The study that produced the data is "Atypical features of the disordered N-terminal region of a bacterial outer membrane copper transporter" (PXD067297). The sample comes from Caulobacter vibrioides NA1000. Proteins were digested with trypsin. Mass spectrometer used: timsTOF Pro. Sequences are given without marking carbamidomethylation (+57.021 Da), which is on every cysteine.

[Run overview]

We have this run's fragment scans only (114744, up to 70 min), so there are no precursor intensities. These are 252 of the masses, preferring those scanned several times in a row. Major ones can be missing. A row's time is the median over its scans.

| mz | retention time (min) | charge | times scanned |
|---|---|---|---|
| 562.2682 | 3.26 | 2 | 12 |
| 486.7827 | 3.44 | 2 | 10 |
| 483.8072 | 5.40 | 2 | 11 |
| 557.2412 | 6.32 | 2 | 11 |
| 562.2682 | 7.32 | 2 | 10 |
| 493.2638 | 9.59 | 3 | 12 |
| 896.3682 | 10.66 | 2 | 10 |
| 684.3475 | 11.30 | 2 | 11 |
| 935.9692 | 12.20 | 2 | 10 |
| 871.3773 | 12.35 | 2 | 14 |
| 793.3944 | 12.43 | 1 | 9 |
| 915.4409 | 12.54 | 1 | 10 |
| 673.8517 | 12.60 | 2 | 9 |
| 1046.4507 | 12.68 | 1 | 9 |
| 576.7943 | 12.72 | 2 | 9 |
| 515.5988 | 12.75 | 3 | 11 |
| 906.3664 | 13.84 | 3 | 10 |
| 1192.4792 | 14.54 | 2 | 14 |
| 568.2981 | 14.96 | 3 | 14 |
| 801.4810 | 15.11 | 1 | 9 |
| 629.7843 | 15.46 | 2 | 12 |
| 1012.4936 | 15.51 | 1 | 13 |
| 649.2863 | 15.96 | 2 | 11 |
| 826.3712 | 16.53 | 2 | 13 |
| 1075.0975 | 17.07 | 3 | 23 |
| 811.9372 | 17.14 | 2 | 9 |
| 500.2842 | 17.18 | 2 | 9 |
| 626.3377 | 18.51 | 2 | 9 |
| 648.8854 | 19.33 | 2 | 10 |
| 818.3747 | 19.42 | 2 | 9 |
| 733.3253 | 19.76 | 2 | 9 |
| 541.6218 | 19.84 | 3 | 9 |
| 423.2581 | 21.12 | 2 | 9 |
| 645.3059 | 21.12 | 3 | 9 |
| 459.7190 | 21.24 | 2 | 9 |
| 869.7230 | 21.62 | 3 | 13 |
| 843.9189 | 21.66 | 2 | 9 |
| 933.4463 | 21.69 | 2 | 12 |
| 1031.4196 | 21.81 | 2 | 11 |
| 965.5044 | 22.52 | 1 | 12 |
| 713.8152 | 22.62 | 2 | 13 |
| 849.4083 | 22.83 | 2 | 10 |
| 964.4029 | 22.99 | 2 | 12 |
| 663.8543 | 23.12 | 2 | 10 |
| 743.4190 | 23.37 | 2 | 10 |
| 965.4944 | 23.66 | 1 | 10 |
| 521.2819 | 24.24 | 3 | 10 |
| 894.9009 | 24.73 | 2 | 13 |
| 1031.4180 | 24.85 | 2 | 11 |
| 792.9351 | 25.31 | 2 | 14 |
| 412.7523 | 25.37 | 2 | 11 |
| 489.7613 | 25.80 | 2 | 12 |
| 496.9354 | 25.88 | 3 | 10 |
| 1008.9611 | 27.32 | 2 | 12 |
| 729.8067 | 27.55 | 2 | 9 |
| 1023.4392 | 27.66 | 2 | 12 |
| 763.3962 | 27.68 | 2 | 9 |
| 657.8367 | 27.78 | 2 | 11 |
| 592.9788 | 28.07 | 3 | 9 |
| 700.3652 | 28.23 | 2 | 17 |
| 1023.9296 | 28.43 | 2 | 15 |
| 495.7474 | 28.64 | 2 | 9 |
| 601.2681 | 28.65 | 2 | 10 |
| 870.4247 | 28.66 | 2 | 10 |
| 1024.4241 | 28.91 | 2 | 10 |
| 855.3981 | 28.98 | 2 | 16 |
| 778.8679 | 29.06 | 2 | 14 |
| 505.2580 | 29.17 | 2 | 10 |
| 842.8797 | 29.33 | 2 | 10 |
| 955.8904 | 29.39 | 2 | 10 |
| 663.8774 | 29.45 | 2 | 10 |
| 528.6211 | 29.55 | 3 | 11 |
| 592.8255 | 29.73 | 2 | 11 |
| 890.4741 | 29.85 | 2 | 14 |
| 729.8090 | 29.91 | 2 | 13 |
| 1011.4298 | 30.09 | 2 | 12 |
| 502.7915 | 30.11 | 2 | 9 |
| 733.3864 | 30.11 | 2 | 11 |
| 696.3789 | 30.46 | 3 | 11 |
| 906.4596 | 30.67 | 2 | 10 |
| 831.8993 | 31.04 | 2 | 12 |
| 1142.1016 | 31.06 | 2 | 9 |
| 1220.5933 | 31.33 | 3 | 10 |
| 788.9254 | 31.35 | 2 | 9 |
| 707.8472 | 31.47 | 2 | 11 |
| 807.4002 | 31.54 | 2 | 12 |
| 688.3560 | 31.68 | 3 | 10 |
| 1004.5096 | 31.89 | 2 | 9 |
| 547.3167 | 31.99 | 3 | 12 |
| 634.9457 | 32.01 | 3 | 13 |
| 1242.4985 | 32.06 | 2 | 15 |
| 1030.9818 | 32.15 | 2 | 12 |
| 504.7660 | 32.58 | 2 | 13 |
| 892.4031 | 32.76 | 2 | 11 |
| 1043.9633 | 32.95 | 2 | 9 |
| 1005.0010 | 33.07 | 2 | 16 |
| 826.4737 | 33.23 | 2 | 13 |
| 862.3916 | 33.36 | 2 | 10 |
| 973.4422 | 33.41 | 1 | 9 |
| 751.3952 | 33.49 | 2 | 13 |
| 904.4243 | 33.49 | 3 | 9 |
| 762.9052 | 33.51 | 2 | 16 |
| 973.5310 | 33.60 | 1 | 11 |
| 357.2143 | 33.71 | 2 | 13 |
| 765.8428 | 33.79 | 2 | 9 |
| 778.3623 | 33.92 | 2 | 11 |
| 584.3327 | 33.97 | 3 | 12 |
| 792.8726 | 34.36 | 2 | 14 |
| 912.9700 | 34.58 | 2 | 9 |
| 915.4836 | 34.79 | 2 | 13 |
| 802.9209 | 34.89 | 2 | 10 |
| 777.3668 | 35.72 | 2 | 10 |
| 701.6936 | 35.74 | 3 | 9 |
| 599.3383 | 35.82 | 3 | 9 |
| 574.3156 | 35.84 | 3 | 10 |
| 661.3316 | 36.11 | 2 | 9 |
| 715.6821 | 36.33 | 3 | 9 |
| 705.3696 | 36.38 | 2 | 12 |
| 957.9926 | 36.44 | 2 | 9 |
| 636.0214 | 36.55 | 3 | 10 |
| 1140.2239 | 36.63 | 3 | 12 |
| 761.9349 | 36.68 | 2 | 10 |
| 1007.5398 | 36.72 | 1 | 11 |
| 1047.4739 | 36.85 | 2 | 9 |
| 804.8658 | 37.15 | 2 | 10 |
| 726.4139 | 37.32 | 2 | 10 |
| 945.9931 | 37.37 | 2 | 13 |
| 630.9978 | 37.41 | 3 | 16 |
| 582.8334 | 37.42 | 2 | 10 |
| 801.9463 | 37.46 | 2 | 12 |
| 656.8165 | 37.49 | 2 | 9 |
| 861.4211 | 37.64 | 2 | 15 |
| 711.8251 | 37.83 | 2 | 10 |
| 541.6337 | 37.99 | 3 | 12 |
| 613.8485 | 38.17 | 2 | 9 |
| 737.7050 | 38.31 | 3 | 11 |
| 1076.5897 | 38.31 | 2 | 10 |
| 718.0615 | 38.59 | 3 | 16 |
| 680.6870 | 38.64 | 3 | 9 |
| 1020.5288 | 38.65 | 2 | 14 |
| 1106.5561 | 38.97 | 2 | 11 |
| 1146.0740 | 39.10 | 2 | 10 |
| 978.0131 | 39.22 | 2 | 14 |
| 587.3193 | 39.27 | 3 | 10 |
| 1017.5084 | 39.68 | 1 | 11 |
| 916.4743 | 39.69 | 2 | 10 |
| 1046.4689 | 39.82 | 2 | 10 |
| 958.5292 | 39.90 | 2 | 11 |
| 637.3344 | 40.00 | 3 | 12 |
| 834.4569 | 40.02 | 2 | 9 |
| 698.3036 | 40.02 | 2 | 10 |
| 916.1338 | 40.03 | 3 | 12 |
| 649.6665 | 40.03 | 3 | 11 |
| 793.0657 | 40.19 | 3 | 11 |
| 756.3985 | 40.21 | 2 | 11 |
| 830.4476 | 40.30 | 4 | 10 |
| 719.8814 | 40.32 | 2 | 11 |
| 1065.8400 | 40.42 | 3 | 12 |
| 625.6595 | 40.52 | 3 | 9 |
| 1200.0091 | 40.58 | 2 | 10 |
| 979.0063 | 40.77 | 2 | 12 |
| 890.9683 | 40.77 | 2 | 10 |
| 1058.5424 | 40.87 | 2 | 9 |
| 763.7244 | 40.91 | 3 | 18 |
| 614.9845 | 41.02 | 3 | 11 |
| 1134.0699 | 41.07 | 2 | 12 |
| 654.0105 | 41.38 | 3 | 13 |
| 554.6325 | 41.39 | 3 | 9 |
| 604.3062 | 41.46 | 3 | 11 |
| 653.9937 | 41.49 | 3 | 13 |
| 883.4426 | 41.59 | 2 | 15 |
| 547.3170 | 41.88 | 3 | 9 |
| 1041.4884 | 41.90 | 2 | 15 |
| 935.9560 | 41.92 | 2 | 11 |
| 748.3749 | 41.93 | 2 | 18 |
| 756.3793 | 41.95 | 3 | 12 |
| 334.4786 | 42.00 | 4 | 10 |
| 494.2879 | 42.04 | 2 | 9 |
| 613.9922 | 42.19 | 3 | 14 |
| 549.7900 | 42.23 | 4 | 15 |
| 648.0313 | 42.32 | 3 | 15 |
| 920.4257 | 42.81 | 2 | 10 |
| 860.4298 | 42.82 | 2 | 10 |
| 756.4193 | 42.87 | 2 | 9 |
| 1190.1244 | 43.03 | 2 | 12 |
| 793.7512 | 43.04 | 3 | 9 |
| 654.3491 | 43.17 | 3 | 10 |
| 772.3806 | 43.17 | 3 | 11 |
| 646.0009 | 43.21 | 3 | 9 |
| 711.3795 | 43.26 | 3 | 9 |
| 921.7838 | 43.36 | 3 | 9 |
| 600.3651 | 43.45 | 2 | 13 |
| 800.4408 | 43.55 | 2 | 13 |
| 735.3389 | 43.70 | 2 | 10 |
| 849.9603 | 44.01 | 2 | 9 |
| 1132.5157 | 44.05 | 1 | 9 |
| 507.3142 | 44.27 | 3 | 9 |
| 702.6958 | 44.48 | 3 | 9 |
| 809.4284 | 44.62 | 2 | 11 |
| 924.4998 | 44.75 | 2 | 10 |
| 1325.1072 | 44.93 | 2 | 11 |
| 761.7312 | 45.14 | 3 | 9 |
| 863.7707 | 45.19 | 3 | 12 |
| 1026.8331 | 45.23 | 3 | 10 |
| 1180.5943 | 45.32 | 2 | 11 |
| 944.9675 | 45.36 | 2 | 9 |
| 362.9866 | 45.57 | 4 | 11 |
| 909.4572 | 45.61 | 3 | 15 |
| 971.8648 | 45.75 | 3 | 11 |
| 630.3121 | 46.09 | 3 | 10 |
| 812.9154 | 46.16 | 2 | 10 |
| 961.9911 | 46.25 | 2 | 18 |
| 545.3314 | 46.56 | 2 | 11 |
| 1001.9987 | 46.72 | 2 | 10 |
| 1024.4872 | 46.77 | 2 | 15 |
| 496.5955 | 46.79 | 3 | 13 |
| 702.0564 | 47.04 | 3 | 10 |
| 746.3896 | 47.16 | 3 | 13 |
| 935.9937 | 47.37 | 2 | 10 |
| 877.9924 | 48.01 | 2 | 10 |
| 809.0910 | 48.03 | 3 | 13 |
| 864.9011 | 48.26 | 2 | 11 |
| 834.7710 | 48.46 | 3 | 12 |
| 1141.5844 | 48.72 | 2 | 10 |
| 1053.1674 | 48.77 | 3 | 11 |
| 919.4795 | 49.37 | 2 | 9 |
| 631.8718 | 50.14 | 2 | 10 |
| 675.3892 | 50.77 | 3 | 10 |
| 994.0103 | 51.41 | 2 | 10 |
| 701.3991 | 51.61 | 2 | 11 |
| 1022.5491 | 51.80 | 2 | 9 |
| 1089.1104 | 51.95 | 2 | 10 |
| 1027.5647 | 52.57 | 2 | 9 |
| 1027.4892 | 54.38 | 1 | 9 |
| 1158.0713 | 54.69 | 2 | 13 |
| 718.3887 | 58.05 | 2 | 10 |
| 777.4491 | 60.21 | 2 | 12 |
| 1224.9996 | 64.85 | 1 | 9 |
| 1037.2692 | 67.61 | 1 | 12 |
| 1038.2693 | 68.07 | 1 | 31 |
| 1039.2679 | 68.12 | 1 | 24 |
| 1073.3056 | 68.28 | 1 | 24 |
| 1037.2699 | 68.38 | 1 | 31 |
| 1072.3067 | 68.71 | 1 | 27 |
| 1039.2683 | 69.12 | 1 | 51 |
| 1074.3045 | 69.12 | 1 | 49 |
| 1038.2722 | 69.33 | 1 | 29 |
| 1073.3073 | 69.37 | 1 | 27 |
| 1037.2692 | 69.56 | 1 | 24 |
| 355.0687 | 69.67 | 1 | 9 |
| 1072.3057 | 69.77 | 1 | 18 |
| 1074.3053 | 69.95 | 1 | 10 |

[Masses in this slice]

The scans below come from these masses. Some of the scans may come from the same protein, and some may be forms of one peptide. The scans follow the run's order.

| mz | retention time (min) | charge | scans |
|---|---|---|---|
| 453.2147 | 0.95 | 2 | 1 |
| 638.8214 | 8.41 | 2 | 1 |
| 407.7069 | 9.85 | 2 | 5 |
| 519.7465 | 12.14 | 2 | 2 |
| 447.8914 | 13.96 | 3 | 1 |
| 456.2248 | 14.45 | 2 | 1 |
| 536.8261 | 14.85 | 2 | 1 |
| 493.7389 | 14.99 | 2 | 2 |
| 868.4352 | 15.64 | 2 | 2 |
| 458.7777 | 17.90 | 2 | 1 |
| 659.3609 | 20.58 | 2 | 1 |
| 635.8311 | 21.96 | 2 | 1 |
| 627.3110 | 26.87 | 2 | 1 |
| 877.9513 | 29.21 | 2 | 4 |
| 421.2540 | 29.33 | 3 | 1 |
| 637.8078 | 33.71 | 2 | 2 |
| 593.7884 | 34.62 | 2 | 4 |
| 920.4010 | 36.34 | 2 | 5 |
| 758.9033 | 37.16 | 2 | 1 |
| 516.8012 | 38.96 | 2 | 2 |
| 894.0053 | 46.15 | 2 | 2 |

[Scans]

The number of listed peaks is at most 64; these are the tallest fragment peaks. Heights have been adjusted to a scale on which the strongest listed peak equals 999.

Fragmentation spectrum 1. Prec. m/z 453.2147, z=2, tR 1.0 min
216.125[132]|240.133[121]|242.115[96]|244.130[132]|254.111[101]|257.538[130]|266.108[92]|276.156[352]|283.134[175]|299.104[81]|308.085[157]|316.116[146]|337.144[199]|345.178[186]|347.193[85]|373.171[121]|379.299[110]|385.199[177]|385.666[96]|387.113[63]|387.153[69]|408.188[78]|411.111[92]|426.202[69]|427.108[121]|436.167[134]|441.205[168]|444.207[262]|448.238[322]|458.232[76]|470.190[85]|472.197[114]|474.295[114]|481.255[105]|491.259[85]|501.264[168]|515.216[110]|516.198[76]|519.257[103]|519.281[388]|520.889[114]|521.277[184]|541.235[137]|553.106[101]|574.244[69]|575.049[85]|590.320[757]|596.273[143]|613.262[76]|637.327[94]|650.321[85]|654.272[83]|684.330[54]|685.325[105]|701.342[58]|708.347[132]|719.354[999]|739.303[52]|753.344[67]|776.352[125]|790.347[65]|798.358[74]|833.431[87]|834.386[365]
Likeliest peptide: ADEAATAEK - 0.99
Source protein: Poly(3-hydroxyalkanoate) polymerase (CCNA_01444, A0A0H3C9D4)
Peaks accounted for: AAT internal 244.130, y2+ 276.156, b3+ 316.116, y3+ 347.193, EAAT internal 373.171, b4+ 387.153, precursor-H2O++ 444.207, y4+ 448.238, y5-H2O+ 501.264, y5+ 519.281, b6-H2O+ 541.235, y6+ 590.320, y7-H2O+ 701.342, y7+ 719.354, y8+ 834.386

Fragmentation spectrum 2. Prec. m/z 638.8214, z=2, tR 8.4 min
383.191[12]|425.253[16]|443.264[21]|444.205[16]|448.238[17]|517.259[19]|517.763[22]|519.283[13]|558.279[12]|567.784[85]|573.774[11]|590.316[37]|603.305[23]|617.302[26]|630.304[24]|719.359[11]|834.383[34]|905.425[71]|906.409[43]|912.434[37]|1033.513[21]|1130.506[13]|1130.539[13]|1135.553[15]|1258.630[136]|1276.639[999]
Compared with scan 1, this peptide measures about 371.21 Da heavier. The peaks in common include that scan's y4+, y5+, y6+, y7+ and y8+.
Likeliest peptide: AATKADEAATAEK - 0.99
Source protein: Poly(3-hydroxyalkanoate) polymerase (CCNA_01444, A0A0H3C9D4)
Peaks accounted for: b5-H2O+ 425.253, b5+ 443.264, y9-H2O++ 444.205, y4+ 448.238, y10++ 517.259, y10++ 13C 517.763, y5+ 519.283, b6+ 558.279, y11++ 567.784, y6+ 590.316, y12++ 603.305, precursor-NH3++ 630.304, y7+ 719.359, y8+ 834.383, y9+ 905.425, b10-H2O+ 912.434, y10+ 1033.513, b12+ 1130.539, precursor+ 1276.639

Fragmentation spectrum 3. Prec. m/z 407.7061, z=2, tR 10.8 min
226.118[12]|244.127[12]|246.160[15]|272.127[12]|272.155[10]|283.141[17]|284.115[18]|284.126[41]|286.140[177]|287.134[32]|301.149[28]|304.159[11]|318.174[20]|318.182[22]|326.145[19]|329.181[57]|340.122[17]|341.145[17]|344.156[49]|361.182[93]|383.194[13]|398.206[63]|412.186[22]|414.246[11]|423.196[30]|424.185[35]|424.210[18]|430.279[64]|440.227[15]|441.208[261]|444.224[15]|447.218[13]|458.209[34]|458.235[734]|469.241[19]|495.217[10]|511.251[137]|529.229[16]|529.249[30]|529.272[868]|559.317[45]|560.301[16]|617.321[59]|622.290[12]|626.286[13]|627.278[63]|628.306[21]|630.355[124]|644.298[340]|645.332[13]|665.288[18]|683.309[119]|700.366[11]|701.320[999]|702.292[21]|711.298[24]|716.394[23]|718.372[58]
Likeliest peptide: LGDAPGER - 0.99
Source protein: Serine palmitoyltransferase (spt, A0A0H3C7E9)
Peaks accounted for: APG internal 226.118, DAP internal 284.126, b3+ 286.140, y2-NH3+ 287.134, y2+ 304.159, GDAP internal 341.145, y3-NH3+ 344.156, y3+ 361.182, y4-H2O+ 440.227, y4-NH3+ 441.208, y4+ 458.235, b6+ 511.251, y5+ 529.272, y6-H2O+ 626.286, y6-NH3+ 627.278, y6+ 644.298, y7-H2O+ 683.309, y7+ 701.320

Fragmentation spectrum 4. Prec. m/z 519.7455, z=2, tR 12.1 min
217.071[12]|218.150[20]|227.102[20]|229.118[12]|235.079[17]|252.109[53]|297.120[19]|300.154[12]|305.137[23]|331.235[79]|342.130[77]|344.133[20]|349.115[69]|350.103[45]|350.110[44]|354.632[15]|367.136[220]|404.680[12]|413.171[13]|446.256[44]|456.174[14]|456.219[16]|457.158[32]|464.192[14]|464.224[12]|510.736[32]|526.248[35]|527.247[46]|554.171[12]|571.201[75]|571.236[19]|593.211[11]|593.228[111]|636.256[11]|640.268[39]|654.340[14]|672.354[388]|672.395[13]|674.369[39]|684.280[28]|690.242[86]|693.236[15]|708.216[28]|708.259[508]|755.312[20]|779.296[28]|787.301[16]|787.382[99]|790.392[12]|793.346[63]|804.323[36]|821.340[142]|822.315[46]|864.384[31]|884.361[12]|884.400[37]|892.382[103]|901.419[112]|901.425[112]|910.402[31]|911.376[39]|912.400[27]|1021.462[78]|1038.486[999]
Likeliest peptide: HNDPEDLAK - 0.99
Source protein: Serine palmitoyltransferase (spt, A0A0H3C7E9)
Peaks accounted for: y2+ 218.150, PE internal 227.102, DL internal 229.118, b2-NH3+ 235.079, b2+ 252.109, b5++ 297.120, DLA internal 300.154, y3+ 331.235, DPE internal 342.130, b3-NH3+ 350.110, b6++ 354.632, b3+ 367.136, y4+ 446.256, NDPE internal 456.174, DPED internal 457.158, b4+ 464.192, precursor-H2O++ 510.736, PEDLA internal 526.248, b5+ 593.228, y6-H2O+ 654.340, y6+ 672.354, b6-H2O+ 690.242, b6+ 708.259, y7+ 787.382, a7+ 793.346, b7-NH3+ 804.323, b7+ 821.340, a8+ 864.384, y8-NH3+ 884.400, b8+ 892.382, y8+ 901.425, precursor+ 1038.486

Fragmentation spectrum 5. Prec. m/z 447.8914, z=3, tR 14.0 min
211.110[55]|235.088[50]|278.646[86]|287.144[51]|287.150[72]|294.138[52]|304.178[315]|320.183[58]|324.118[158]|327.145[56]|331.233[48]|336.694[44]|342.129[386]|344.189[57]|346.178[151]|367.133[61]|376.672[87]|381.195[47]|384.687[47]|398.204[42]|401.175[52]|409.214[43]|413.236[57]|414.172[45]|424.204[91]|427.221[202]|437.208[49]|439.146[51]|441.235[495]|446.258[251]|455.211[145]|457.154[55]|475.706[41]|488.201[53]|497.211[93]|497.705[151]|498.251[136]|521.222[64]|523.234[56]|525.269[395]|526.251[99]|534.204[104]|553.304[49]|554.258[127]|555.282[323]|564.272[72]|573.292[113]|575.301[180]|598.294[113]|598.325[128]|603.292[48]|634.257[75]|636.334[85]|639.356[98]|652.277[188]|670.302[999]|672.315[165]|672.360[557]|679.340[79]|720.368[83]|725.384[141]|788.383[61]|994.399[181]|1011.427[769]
Against scan 4, the neutral mass is about 303.18 Da heavier. Shared peaks include scan 4's y3+, y4+ and y6+. Shifted by that mass: scan 4's b2+ to 555.282 (b4+ here), b3+ to 670.302 (b5+ here), b6+ to 1011.427 (b8+ here).
Likeliest peptide: FRHNDPEDLAK - 0.99
Source protein: Serine palmitoyltransferase (spt, A0A0H3C7E9)
Peaks accounted for: b2-NH3+ 287.150, b2+ 304.178, DPE-H2O internal 324.118, b5-NH3++ 327.145, y3+ 331.233, DPE internal 342.129, HND internal 367.133, a3+ 413.236, b3-NH3+ 424.204, b3+ 441.235, y4+ 446.258, PEDL internal 455.211, DPED internal 457.154, b8-H2O++ 497.211, b8-NH3++ 497.705, RHND internal 523.234, PEDLA internal 526.251, b4+ 555.282, y5+ 575.301, b5+ 670.302, y6+ 672.360, b8-NH3+ 994.399, b8+ 1011.427

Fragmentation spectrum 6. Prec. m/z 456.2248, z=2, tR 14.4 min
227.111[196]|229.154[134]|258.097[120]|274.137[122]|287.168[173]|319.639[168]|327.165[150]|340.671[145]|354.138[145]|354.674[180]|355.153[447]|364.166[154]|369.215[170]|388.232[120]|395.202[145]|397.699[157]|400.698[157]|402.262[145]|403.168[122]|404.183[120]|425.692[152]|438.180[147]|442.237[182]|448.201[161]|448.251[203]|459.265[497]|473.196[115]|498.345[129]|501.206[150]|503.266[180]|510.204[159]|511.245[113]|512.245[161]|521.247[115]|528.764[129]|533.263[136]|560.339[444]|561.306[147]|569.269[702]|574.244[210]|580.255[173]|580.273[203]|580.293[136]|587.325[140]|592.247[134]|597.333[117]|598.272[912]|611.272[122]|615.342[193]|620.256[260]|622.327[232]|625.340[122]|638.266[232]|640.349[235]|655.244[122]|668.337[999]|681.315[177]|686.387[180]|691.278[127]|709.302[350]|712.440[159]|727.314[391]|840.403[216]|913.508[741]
Likeliest peptide: unassigned

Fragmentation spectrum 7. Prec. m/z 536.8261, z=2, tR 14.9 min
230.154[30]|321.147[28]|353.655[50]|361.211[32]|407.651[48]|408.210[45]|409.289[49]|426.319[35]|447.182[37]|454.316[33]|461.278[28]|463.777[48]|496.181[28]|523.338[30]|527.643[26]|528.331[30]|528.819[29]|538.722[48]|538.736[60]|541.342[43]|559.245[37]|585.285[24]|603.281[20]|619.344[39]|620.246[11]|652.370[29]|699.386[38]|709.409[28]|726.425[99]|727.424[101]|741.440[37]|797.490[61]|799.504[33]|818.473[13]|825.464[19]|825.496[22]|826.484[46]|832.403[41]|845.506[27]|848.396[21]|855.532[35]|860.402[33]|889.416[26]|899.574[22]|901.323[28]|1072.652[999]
Likeliest peptide: RVVVSAGGVTK - 0.99
Source protein: Periplasmic protein (CCNA_00023, A0A0H3C5S3)
Peaks accounted for: y2-H2O+ 230.154, a4+ 426.319, b4+ 454.316, y5+ 461.278, b10++ 463.777, b5-H2O+ 523.338, b5+ 541.342, y7+ 619.344, b8-NH3+ 709.409, b8+ 726.425, b9+ 825.496, precursor+ 1072.652

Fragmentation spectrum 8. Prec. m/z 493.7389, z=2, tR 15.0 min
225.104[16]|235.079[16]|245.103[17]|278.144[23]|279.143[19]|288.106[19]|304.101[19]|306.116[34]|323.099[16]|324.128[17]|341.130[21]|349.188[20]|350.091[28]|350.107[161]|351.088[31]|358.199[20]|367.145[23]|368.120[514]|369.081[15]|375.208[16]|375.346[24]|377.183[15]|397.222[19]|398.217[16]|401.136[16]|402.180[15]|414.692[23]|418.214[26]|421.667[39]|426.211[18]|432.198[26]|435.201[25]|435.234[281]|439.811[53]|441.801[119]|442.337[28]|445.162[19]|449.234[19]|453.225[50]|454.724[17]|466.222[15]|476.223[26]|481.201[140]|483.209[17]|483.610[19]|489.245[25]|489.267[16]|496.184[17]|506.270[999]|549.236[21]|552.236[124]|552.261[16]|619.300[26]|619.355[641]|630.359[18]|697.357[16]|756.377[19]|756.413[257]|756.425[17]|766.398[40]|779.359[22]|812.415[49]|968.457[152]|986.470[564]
Likeliest peptide: DDHIAPYR - 0.99
Source protein: Poly(3-hydroxyalkanoate) polymerase (CCNA_01444, A0A0H3C9D4)
Peaks accounted for: b3-H2O+ 350.107, b3+ 368.120, y3+ 435.234, b4+ 481.201, y4-NH3+ 489.245, y4+ 506.270, b5+ 552.236, y5+ 619.355, y6+ 756.413, precursor+ 986.470

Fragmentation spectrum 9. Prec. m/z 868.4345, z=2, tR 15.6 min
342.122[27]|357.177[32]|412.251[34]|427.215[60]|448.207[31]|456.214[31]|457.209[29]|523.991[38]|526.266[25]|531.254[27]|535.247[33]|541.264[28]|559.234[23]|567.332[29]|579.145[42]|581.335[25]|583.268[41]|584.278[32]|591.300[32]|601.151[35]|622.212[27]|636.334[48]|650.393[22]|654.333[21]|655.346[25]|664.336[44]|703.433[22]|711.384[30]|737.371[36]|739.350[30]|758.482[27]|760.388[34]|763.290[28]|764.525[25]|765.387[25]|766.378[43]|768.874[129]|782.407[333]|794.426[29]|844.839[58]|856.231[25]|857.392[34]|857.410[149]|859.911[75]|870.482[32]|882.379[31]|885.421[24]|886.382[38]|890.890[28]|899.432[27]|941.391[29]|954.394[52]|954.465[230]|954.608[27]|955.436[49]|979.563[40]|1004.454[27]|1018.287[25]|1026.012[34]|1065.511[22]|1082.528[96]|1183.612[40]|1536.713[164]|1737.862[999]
Likeliest peptide: AKPEDIQPPPQSDSAR - 0.90
Source protein: Poly(3-hydroxyalkanoate) polymerase (CCNA_01444, A0A0H3C9D4)
Peaks accounted for: DIQ internal 357.177, y4+ 448.207, y5+ 535.247, b5+ 541.264, b6-H2O+ 636.334, b7-NH3+ 765.387, y14++ 768.874, b7+ 782.407, y8+ 857.410, precursor-NH3++ 859.911, y9+ 954.465, y10-NH3+ 1065.511, y10+ 1082.528, b11-H2O+ 1183.612, y14+ 1536.713

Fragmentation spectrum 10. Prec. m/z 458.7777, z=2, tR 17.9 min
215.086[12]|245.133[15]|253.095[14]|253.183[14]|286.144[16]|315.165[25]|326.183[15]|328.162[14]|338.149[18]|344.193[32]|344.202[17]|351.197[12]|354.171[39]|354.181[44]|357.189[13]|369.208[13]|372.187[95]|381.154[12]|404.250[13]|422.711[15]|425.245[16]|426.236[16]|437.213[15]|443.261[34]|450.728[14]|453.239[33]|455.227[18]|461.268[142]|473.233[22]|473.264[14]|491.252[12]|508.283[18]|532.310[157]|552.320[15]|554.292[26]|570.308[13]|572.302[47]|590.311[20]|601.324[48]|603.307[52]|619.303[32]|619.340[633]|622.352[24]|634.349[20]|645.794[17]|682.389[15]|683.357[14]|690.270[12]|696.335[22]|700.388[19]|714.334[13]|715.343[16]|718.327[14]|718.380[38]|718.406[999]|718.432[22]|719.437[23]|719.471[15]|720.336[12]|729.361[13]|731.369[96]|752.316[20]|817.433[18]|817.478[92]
Likeliest peptide: VVVSAGGVTK - 0.99
Source protein: Periplasmic protein (CCNA_00023, A0A0H3C5S3)
Peaks accounted for: VSAG internal 315.165, y8-NH3++ 351.197, y4+ 404.250, y5-H2O+ 443.261, y5+ 461.268, y6+ 532.310, b7-H2O+ 552.320, y7-H2O+ 601.324, y7+ 619.340, y8-H2O+ 700.388, y8+ 718.406, y9+ 817.478

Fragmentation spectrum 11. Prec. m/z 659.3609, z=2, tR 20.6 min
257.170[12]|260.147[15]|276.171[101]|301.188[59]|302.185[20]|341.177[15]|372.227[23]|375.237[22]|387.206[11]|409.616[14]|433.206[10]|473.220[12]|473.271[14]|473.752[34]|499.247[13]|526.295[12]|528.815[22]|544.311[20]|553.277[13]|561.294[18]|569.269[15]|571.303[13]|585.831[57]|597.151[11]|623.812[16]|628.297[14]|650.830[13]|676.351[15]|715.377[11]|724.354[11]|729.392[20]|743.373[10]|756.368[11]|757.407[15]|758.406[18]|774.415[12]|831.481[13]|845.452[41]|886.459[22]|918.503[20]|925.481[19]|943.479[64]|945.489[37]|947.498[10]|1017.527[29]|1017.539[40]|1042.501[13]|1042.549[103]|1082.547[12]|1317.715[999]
Likeliest peptide: FKVGENVATAPGK - 0.99
Source protein: Poly(3-hydroxyalkanoate) polymerase (CCNA_01444, A0A0H3C9D4)
Peaks accounted for: b2+ 276.171, y3+ 301.188, y4+ 372.227, b3+ 375.237, y5+ 473.271, b9++ 473.752, y6-H2O+ 526.295, y6+ 544.311, b5+ 561.294, y12++ 585.831, y8+ 757.407, b7+ 774.415, b8+ 845.452, y9+ 886.459, y10-H2O+ 925.481, y10+ 943.479, b10+ 1017.539, y11+ 1042.549, precursor+ 1317.715

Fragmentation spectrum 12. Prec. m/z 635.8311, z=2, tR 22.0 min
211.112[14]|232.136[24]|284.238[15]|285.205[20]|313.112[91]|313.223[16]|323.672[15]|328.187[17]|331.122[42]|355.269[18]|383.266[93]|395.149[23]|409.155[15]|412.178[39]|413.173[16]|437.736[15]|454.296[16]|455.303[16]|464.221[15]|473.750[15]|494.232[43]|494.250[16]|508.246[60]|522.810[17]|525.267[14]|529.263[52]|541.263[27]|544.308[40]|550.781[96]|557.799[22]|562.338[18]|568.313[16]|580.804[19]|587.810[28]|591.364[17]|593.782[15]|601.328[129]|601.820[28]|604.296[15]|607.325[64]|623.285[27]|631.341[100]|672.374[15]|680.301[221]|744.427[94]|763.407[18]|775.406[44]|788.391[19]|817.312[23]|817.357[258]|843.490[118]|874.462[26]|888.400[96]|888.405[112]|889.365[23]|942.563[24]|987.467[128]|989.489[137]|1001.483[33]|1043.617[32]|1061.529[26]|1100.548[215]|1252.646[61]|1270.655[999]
Likeliest peptide: AVIVAHGDFEGR - 0.99
Source protein: tRNA threonylcarbamoyladenosine biosynthesis protein TsaE (CCNA_03648, A0A0H3CDN3)
Peaks accounted for: a4+ 355.269, b4+ 383.266, b5+ 454.296, y9++ 494.232, y4+ 508.246, y10++ 550.781, b6+ 591.364, y5+ 623.285, y6+ 680.301, b8+ 763.407, y7+ 817.357, y8+ 888.400, y9+ 987.467, y10+ 1100.548, precursor+ 1270.655

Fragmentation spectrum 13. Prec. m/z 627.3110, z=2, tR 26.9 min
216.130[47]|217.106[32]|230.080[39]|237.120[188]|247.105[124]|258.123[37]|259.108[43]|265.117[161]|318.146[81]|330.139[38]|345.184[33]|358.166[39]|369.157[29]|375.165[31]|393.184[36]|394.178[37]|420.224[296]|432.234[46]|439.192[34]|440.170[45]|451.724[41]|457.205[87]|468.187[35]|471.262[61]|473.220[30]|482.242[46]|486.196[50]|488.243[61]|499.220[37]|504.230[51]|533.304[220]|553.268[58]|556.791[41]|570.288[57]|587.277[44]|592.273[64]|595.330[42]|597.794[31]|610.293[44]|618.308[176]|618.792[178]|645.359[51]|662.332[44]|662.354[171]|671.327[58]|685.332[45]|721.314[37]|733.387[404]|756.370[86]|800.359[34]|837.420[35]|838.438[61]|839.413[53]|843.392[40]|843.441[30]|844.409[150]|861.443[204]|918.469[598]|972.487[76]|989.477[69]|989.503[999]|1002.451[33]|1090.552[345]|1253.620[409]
Likeliest peptide: YTAGQAEIWSK - 0.99
Source protein: Periplasmic protein (CCNA_00023, A0A0H3C5S3)
Peaks accounted for: a2+ 237.120, b2-H2O+ 247.105, b2+ 265.117, b3-H2O+ 318.146, b4-H2O+ 375.165, y3+ 420.224, y4+ 533.304, b6+ 592.273, precursor-H2O++ 618.308, precursor-NH3++ 618.792, y5+ 662.354, b7+ 721.314, y6+ 733.387, y7-H2O+ 843.441, y7-NH3+ 844.409, y7+ 861.443, y8+ 918.469, y9-NH3+ 972.487, y9+ 989.503, y10+ 1090.552, precursor+ 1253.620

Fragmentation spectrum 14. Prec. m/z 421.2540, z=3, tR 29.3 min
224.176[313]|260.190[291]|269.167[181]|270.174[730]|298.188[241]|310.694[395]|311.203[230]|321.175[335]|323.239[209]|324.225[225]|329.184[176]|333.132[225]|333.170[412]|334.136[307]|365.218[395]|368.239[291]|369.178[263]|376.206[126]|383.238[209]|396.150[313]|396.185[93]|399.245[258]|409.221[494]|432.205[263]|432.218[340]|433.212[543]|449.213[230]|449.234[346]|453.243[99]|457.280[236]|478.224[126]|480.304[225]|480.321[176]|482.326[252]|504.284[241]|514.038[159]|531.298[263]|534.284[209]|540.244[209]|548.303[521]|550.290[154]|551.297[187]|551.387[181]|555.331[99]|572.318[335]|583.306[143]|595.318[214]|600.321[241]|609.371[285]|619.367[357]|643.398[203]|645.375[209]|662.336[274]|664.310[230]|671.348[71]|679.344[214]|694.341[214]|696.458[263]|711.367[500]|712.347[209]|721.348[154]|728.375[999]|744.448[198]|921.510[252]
Likeliest peptide: VKIPIYVQSSK - 0.99
Source protein: Poly(3-hydroxyalkanoate) polymerase (CCNA_01444, A0A0H3C9D4)
Peaks accounted for: y3+ 321.175, b3-H2O+ 323.239, b3-NH3+ 324.225, y4-NH3+ 432.205, y4+ 449.234, y5+ 548.303, b5+ 551.387, y6-NH3+ 694.341, y6+ 711.367, y8+ 921.510

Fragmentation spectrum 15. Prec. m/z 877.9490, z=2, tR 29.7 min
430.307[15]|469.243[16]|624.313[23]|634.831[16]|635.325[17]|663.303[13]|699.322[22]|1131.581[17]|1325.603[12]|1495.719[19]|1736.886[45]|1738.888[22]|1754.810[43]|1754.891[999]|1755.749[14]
Likeliest peptide: ASVSAAHTDEQIDAVLK - 0.90
Source protein: Serine palmitoyltransferase (spt, A0A0H3C7E9)
Peaks accounted for: y4+ 430.307, b6-H2O+ 469.243, b7+ 624.313, y11++ 634.831, b13++ 663.303, y10+ 1131.581, b13+ 1325.603, b15+ 1495.719, precursor+ 1754.891

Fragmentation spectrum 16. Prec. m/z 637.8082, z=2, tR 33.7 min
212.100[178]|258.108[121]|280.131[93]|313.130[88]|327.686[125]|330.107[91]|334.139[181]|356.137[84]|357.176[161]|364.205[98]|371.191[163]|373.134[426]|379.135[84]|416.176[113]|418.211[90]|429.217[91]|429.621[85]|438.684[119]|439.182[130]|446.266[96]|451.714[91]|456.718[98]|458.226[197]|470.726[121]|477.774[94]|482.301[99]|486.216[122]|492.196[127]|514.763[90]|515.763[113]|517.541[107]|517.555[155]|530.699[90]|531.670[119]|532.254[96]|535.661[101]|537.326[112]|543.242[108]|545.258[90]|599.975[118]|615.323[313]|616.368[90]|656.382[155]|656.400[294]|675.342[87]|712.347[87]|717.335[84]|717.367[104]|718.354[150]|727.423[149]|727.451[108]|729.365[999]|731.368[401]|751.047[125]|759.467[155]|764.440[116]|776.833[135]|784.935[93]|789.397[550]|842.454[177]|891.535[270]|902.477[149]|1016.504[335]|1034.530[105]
Likeliest peptide: no reliable match

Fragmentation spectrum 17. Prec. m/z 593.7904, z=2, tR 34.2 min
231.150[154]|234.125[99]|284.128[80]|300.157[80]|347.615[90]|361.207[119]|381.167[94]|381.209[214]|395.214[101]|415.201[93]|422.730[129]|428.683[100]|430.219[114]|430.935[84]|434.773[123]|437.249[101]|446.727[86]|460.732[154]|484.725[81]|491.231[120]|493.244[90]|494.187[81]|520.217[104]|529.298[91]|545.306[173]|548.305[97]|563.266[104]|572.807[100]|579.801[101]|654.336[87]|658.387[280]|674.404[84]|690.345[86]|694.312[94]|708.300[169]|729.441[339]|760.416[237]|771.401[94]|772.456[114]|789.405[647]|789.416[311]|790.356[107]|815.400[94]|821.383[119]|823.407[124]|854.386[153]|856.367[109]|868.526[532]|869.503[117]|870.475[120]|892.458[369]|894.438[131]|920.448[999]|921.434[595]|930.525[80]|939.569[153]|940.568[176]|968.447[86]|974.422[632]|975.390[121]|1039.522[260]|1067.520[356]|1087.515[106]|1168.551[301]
Likeliest peptide: VICRPYMFT - 0.99
Source protein: Serine palmitoyltransferase (spt, A0A0H3C7E9)
Peaks accounted for: b6++ 395.214, b7++ 460.732, b4+ 529.298, b6-H2O+ 771.401, b6+ 789.405, a7+ 892.458, b7+ 920.448, y7+ 974.422, a8+ 1039.522, b8+ 1067.520, y8+ 1087.515

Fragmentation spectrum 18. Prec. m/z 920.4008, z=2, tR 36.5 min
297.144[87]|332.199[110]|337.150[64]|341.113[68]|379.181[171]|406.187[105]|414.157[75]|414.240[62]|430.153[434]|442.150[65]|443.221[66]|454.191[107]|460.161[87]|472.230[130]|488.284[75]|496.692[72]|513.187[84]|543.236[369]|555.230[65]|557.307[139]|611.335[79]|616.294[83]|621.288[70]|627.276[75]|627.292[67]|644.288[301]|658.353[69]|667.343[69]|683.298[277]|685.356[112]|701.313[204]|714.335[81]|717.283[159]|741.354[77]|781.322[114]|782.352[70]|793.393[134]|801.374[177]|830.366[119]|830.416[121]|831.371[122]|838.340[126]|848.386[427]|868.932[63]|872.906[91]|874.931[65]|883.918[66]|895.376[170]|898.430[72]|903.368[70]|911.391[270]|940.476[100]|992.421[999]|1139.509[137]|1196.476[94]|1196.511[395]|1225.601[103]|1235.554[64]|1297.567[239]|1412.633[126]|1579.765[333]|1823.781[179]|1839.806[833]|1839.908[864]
Likeliest peptide: GDDAALTGFPGGPYDACR - 0.99
Source protein: Periplasmic protein (CCNA_00023, A0A0H3C5S3)
Peaks accounted for: b4-H2O+ 341.113, y3+ 406.187, b5+ 430.153, b6+ 543.236, a7+ 616.294, b7+ 644.288, b8-H2O+ 683.298, b8+ 701.313, y14++ 741.354, y6+ 781.322, b9-H2O+ 830.366, b9-H2O+ 13C 831.371, y7+ 838.340, b9+ 848.386, y8+ 895.376, precursor-H2O++ 911.391, y9+ 992.421, y10+ 1139.509, y11+ 1196.511, y12+ 1297.567, precursor+ 1839.806

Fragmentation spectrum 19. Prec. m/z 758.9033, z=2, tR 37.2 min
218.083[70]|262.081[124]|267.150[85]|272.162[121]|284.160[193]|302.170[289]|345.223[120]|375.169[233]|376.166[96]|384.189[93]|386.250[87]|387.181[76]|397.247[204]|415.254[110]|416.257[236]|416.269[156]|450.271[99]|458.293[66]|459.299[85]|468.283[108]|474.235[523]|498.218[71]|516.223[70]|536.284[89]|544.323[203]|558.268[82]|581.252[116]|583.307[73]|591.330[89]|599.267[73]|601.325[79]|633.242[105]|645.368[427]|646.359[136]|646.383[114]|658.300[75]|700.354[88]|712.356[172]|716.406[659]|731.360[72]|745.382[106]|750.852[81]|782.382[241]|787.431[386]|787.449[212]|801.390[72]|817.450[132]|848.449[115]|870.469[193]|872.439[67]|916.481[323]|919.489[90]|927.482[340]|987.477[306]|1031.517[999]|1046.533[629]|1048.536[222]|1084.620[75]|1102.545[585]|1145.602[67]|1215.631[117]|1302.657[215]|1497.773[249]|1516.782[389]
Likeliest peptide: TLSLADEAATQALGR - 0.99
Source protein: tRNA threonylcarbamoyladenosine biosynthesis protein TsaE (CCNA_03648, A0A0H3CDN3)
Peaks accounted for: SLA internal 272.162, b3-H2O+ 284.160, b3+ 302.170, y3+ 345.223, b4-H2O+ 397.247, b4+ 415.254, y4+ 416.257, b5-H2O+ 468.283, y5+ 544.323, b6-H2O+ 583.307, b6+ 601.325, y6+ 645.368, b7-H2O+ 712.356, y7+ 716.406, y8+ 787.449, b8+ 801.390, b9+ 872.439, y9+ 916.481, y10+ 1031.517, y11+ 1102.545, y12+ 1215.631, y13+ 1302.657

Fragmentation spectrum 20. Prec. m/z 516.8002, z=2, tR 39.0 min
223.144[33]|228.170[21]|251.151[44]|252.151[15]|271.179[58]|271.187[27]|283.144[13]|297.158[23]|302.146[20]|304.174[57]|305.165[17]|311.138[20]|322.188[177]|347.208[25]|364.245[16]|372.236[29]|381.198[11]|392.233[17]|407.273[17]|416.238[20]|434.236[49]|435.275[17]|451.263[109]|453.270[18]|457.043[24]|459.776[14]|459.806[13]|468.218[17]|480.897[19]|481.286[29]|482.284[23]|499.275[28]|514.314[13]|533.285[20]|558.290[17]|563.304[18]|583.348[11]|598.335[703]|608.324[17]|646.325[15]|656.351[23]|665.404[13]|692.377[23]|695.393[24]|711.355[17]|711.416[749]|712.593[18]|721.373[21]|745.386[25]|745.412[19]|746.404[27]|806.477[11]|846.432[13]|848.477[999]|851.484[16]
Likeliest peptide: ALHLFYLR - 0.99
Source protein: Poly(3-hydroxyalkanoate) polymerase (CCNA_01444, A0A0H3C9D4)
Peaks accounted for: LH internal 251.151, y2-NH3+ 271.179, FY-CO internal 283.144, b3-H2O+ 304.174, FY internal 311.138, b3+ 322.188, y3-NH3+ 434.236, b4+ 435.275, y3+ 451.263, y7++ 481.286, y4+ 598.335, y5+ 711.416, b6+ 745.412, y6+ 848.477

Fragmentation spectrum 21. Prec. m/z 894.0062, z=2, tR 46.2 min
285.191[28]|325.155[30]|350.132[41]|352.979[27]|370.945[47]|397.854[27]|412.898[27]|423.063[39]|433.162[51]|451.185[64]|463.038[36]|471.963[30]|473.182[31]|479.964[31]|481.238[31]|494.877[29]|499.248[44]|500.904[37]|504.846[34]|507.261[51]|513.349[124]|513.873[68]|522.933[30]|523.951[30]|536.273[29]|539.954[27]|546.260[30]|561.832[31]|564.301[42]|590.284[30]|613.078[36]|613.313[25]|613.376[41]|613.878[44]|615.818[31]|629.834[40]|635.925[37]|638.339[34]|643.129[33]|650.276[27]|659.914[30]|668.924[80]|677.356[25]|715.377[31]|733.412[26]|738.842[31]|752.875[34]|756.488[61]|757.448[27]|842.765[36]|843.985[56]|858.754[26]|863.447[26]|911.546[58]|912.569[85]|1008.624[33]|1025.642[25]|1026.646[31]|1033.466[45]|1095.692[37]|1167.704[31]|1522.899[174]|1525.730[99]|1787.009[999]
Likeliest peptide: TYGEIGAALGVIEPLKR - 0.90
Source protein: Serine palmitoyltransferase (spt, A0A0H3C7E9)
Peaks accounted for: b4+ 451.185, y4+ 513.349, b5-H2O+ 546.260, y13-H2O++ 659.914, y13++ 668.924, y10+ 1095.692, y15+ 1522.899, precursor+ 1787.009

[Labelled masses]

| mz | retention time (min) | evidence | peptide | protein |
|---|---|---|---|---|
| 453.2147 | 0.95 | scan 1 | ADEAATAEK | Poly(3-hydroxyalkanoate) polymerase (A0A0H3C9D4) |
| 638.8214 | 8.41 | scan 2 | AATKADEAATAEK | Poly(3-hydroxyalkanoate) polymerase (A0A0H3C9D4) |
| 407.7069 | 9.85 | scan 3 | LGDAPGER | spt |
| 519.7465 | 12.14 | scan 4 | HNDPEDLAK | spt |
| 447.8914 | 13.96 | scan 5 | FRHNDPEDLAK | spt |
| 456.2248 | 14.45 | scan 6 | unassigned | - |
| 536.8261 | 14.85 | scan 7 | RVVVSAGGVTK | Periplasmic protein (A0A0H3C5S3) |
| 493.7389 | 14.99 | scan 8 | DDHIAPYR | Poly(3-hydroxyalkanoate) polymerase (A0A0H3C9D4) |
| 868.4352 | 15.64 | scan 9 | AKPEDIQPPPQSDSAR | Poly(3-hydroxyalkanoate) polymerase (A0A0H3C9D4) |
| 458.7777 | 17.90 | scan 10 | VVVSAGGVTK | Periplasmic protein (A0A0H3C5S3) |
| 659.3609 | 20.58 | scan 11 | FKVGENVATAPGK | Poly(3-hydroxyalkanoate) polymerase (A0A0H3C9D4) |
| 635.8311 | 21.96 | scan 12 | AVIVAHGDFEGR | tRNA threonylcarbamoyladenosine biosynthesis protein TsaE (A0A0H3CDN3) |
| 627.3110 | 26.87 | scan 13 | YTAGQAEIWSK | Periplasmic protein (A0A0H3C5S3) |
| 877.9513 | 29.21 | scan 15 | ASVSAAHTDEQIDAVLK | spt |
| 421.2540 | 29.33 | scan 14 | VKIPIYVQSSK | Poly(3-hydroxyalkanoate) polymerase (A0A0H3C9D4) |
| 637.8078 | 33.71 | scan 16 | unassigned | - |
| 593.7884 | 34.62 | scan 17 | VICRPYMFT | spt |
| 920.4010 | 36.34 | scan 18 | GDDAALTGFPGGPYDACR | Periplasmic protein (A0A0H3C5S3) |
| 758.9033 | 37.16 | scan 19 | TLSLADEAATQALGR | tRNA threonylcarbamoyladenosine biosynthesis protein TsaE (A0A0H3CDN3) |
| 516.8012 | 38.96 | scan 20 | ALHLFYLR | Poly(3-hydroxyalkanoate) polymerase (A0A0H3C9D4) |
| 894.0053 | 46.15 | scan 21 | TYGEIGAALGVIEPLKR | spt |

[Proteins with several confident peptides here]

- Scans 1, 2, 8, 9, 11, 14 and 20: 7 peptides of Poly(3-hydroxyalkanoate) polymerase (CCNA_01444, A0A0H3C9D4). These scans cover residues 14-26, 42-57, 290-302, 518-525 and 550-568 of its 672 residues.
- Scans 3, 4, 5, 15, 17 and 21: 6 peptides of Serine palmitoyltransferase (spt, A0A0H3C7E9). These scans cover residues 154-164, 169-176, 265-273 and 368-401 of its 404 residues.
- Scans 7, 10, 13 and 18: 4 peptides of Periplasmic protein (CCNA_00023, A0A0H3C5S3). These scans cover residues 57-67 and 80-108 of its 110 residues.
- Scans 12 and 19: 2 peptides of tRNA threonylcarbamoyladenosine biosynthesis protein TsaE (CCNA_03648, A0A0H3CDN3). These scans cover residues 3-17 and 133-144 of its 148 residues.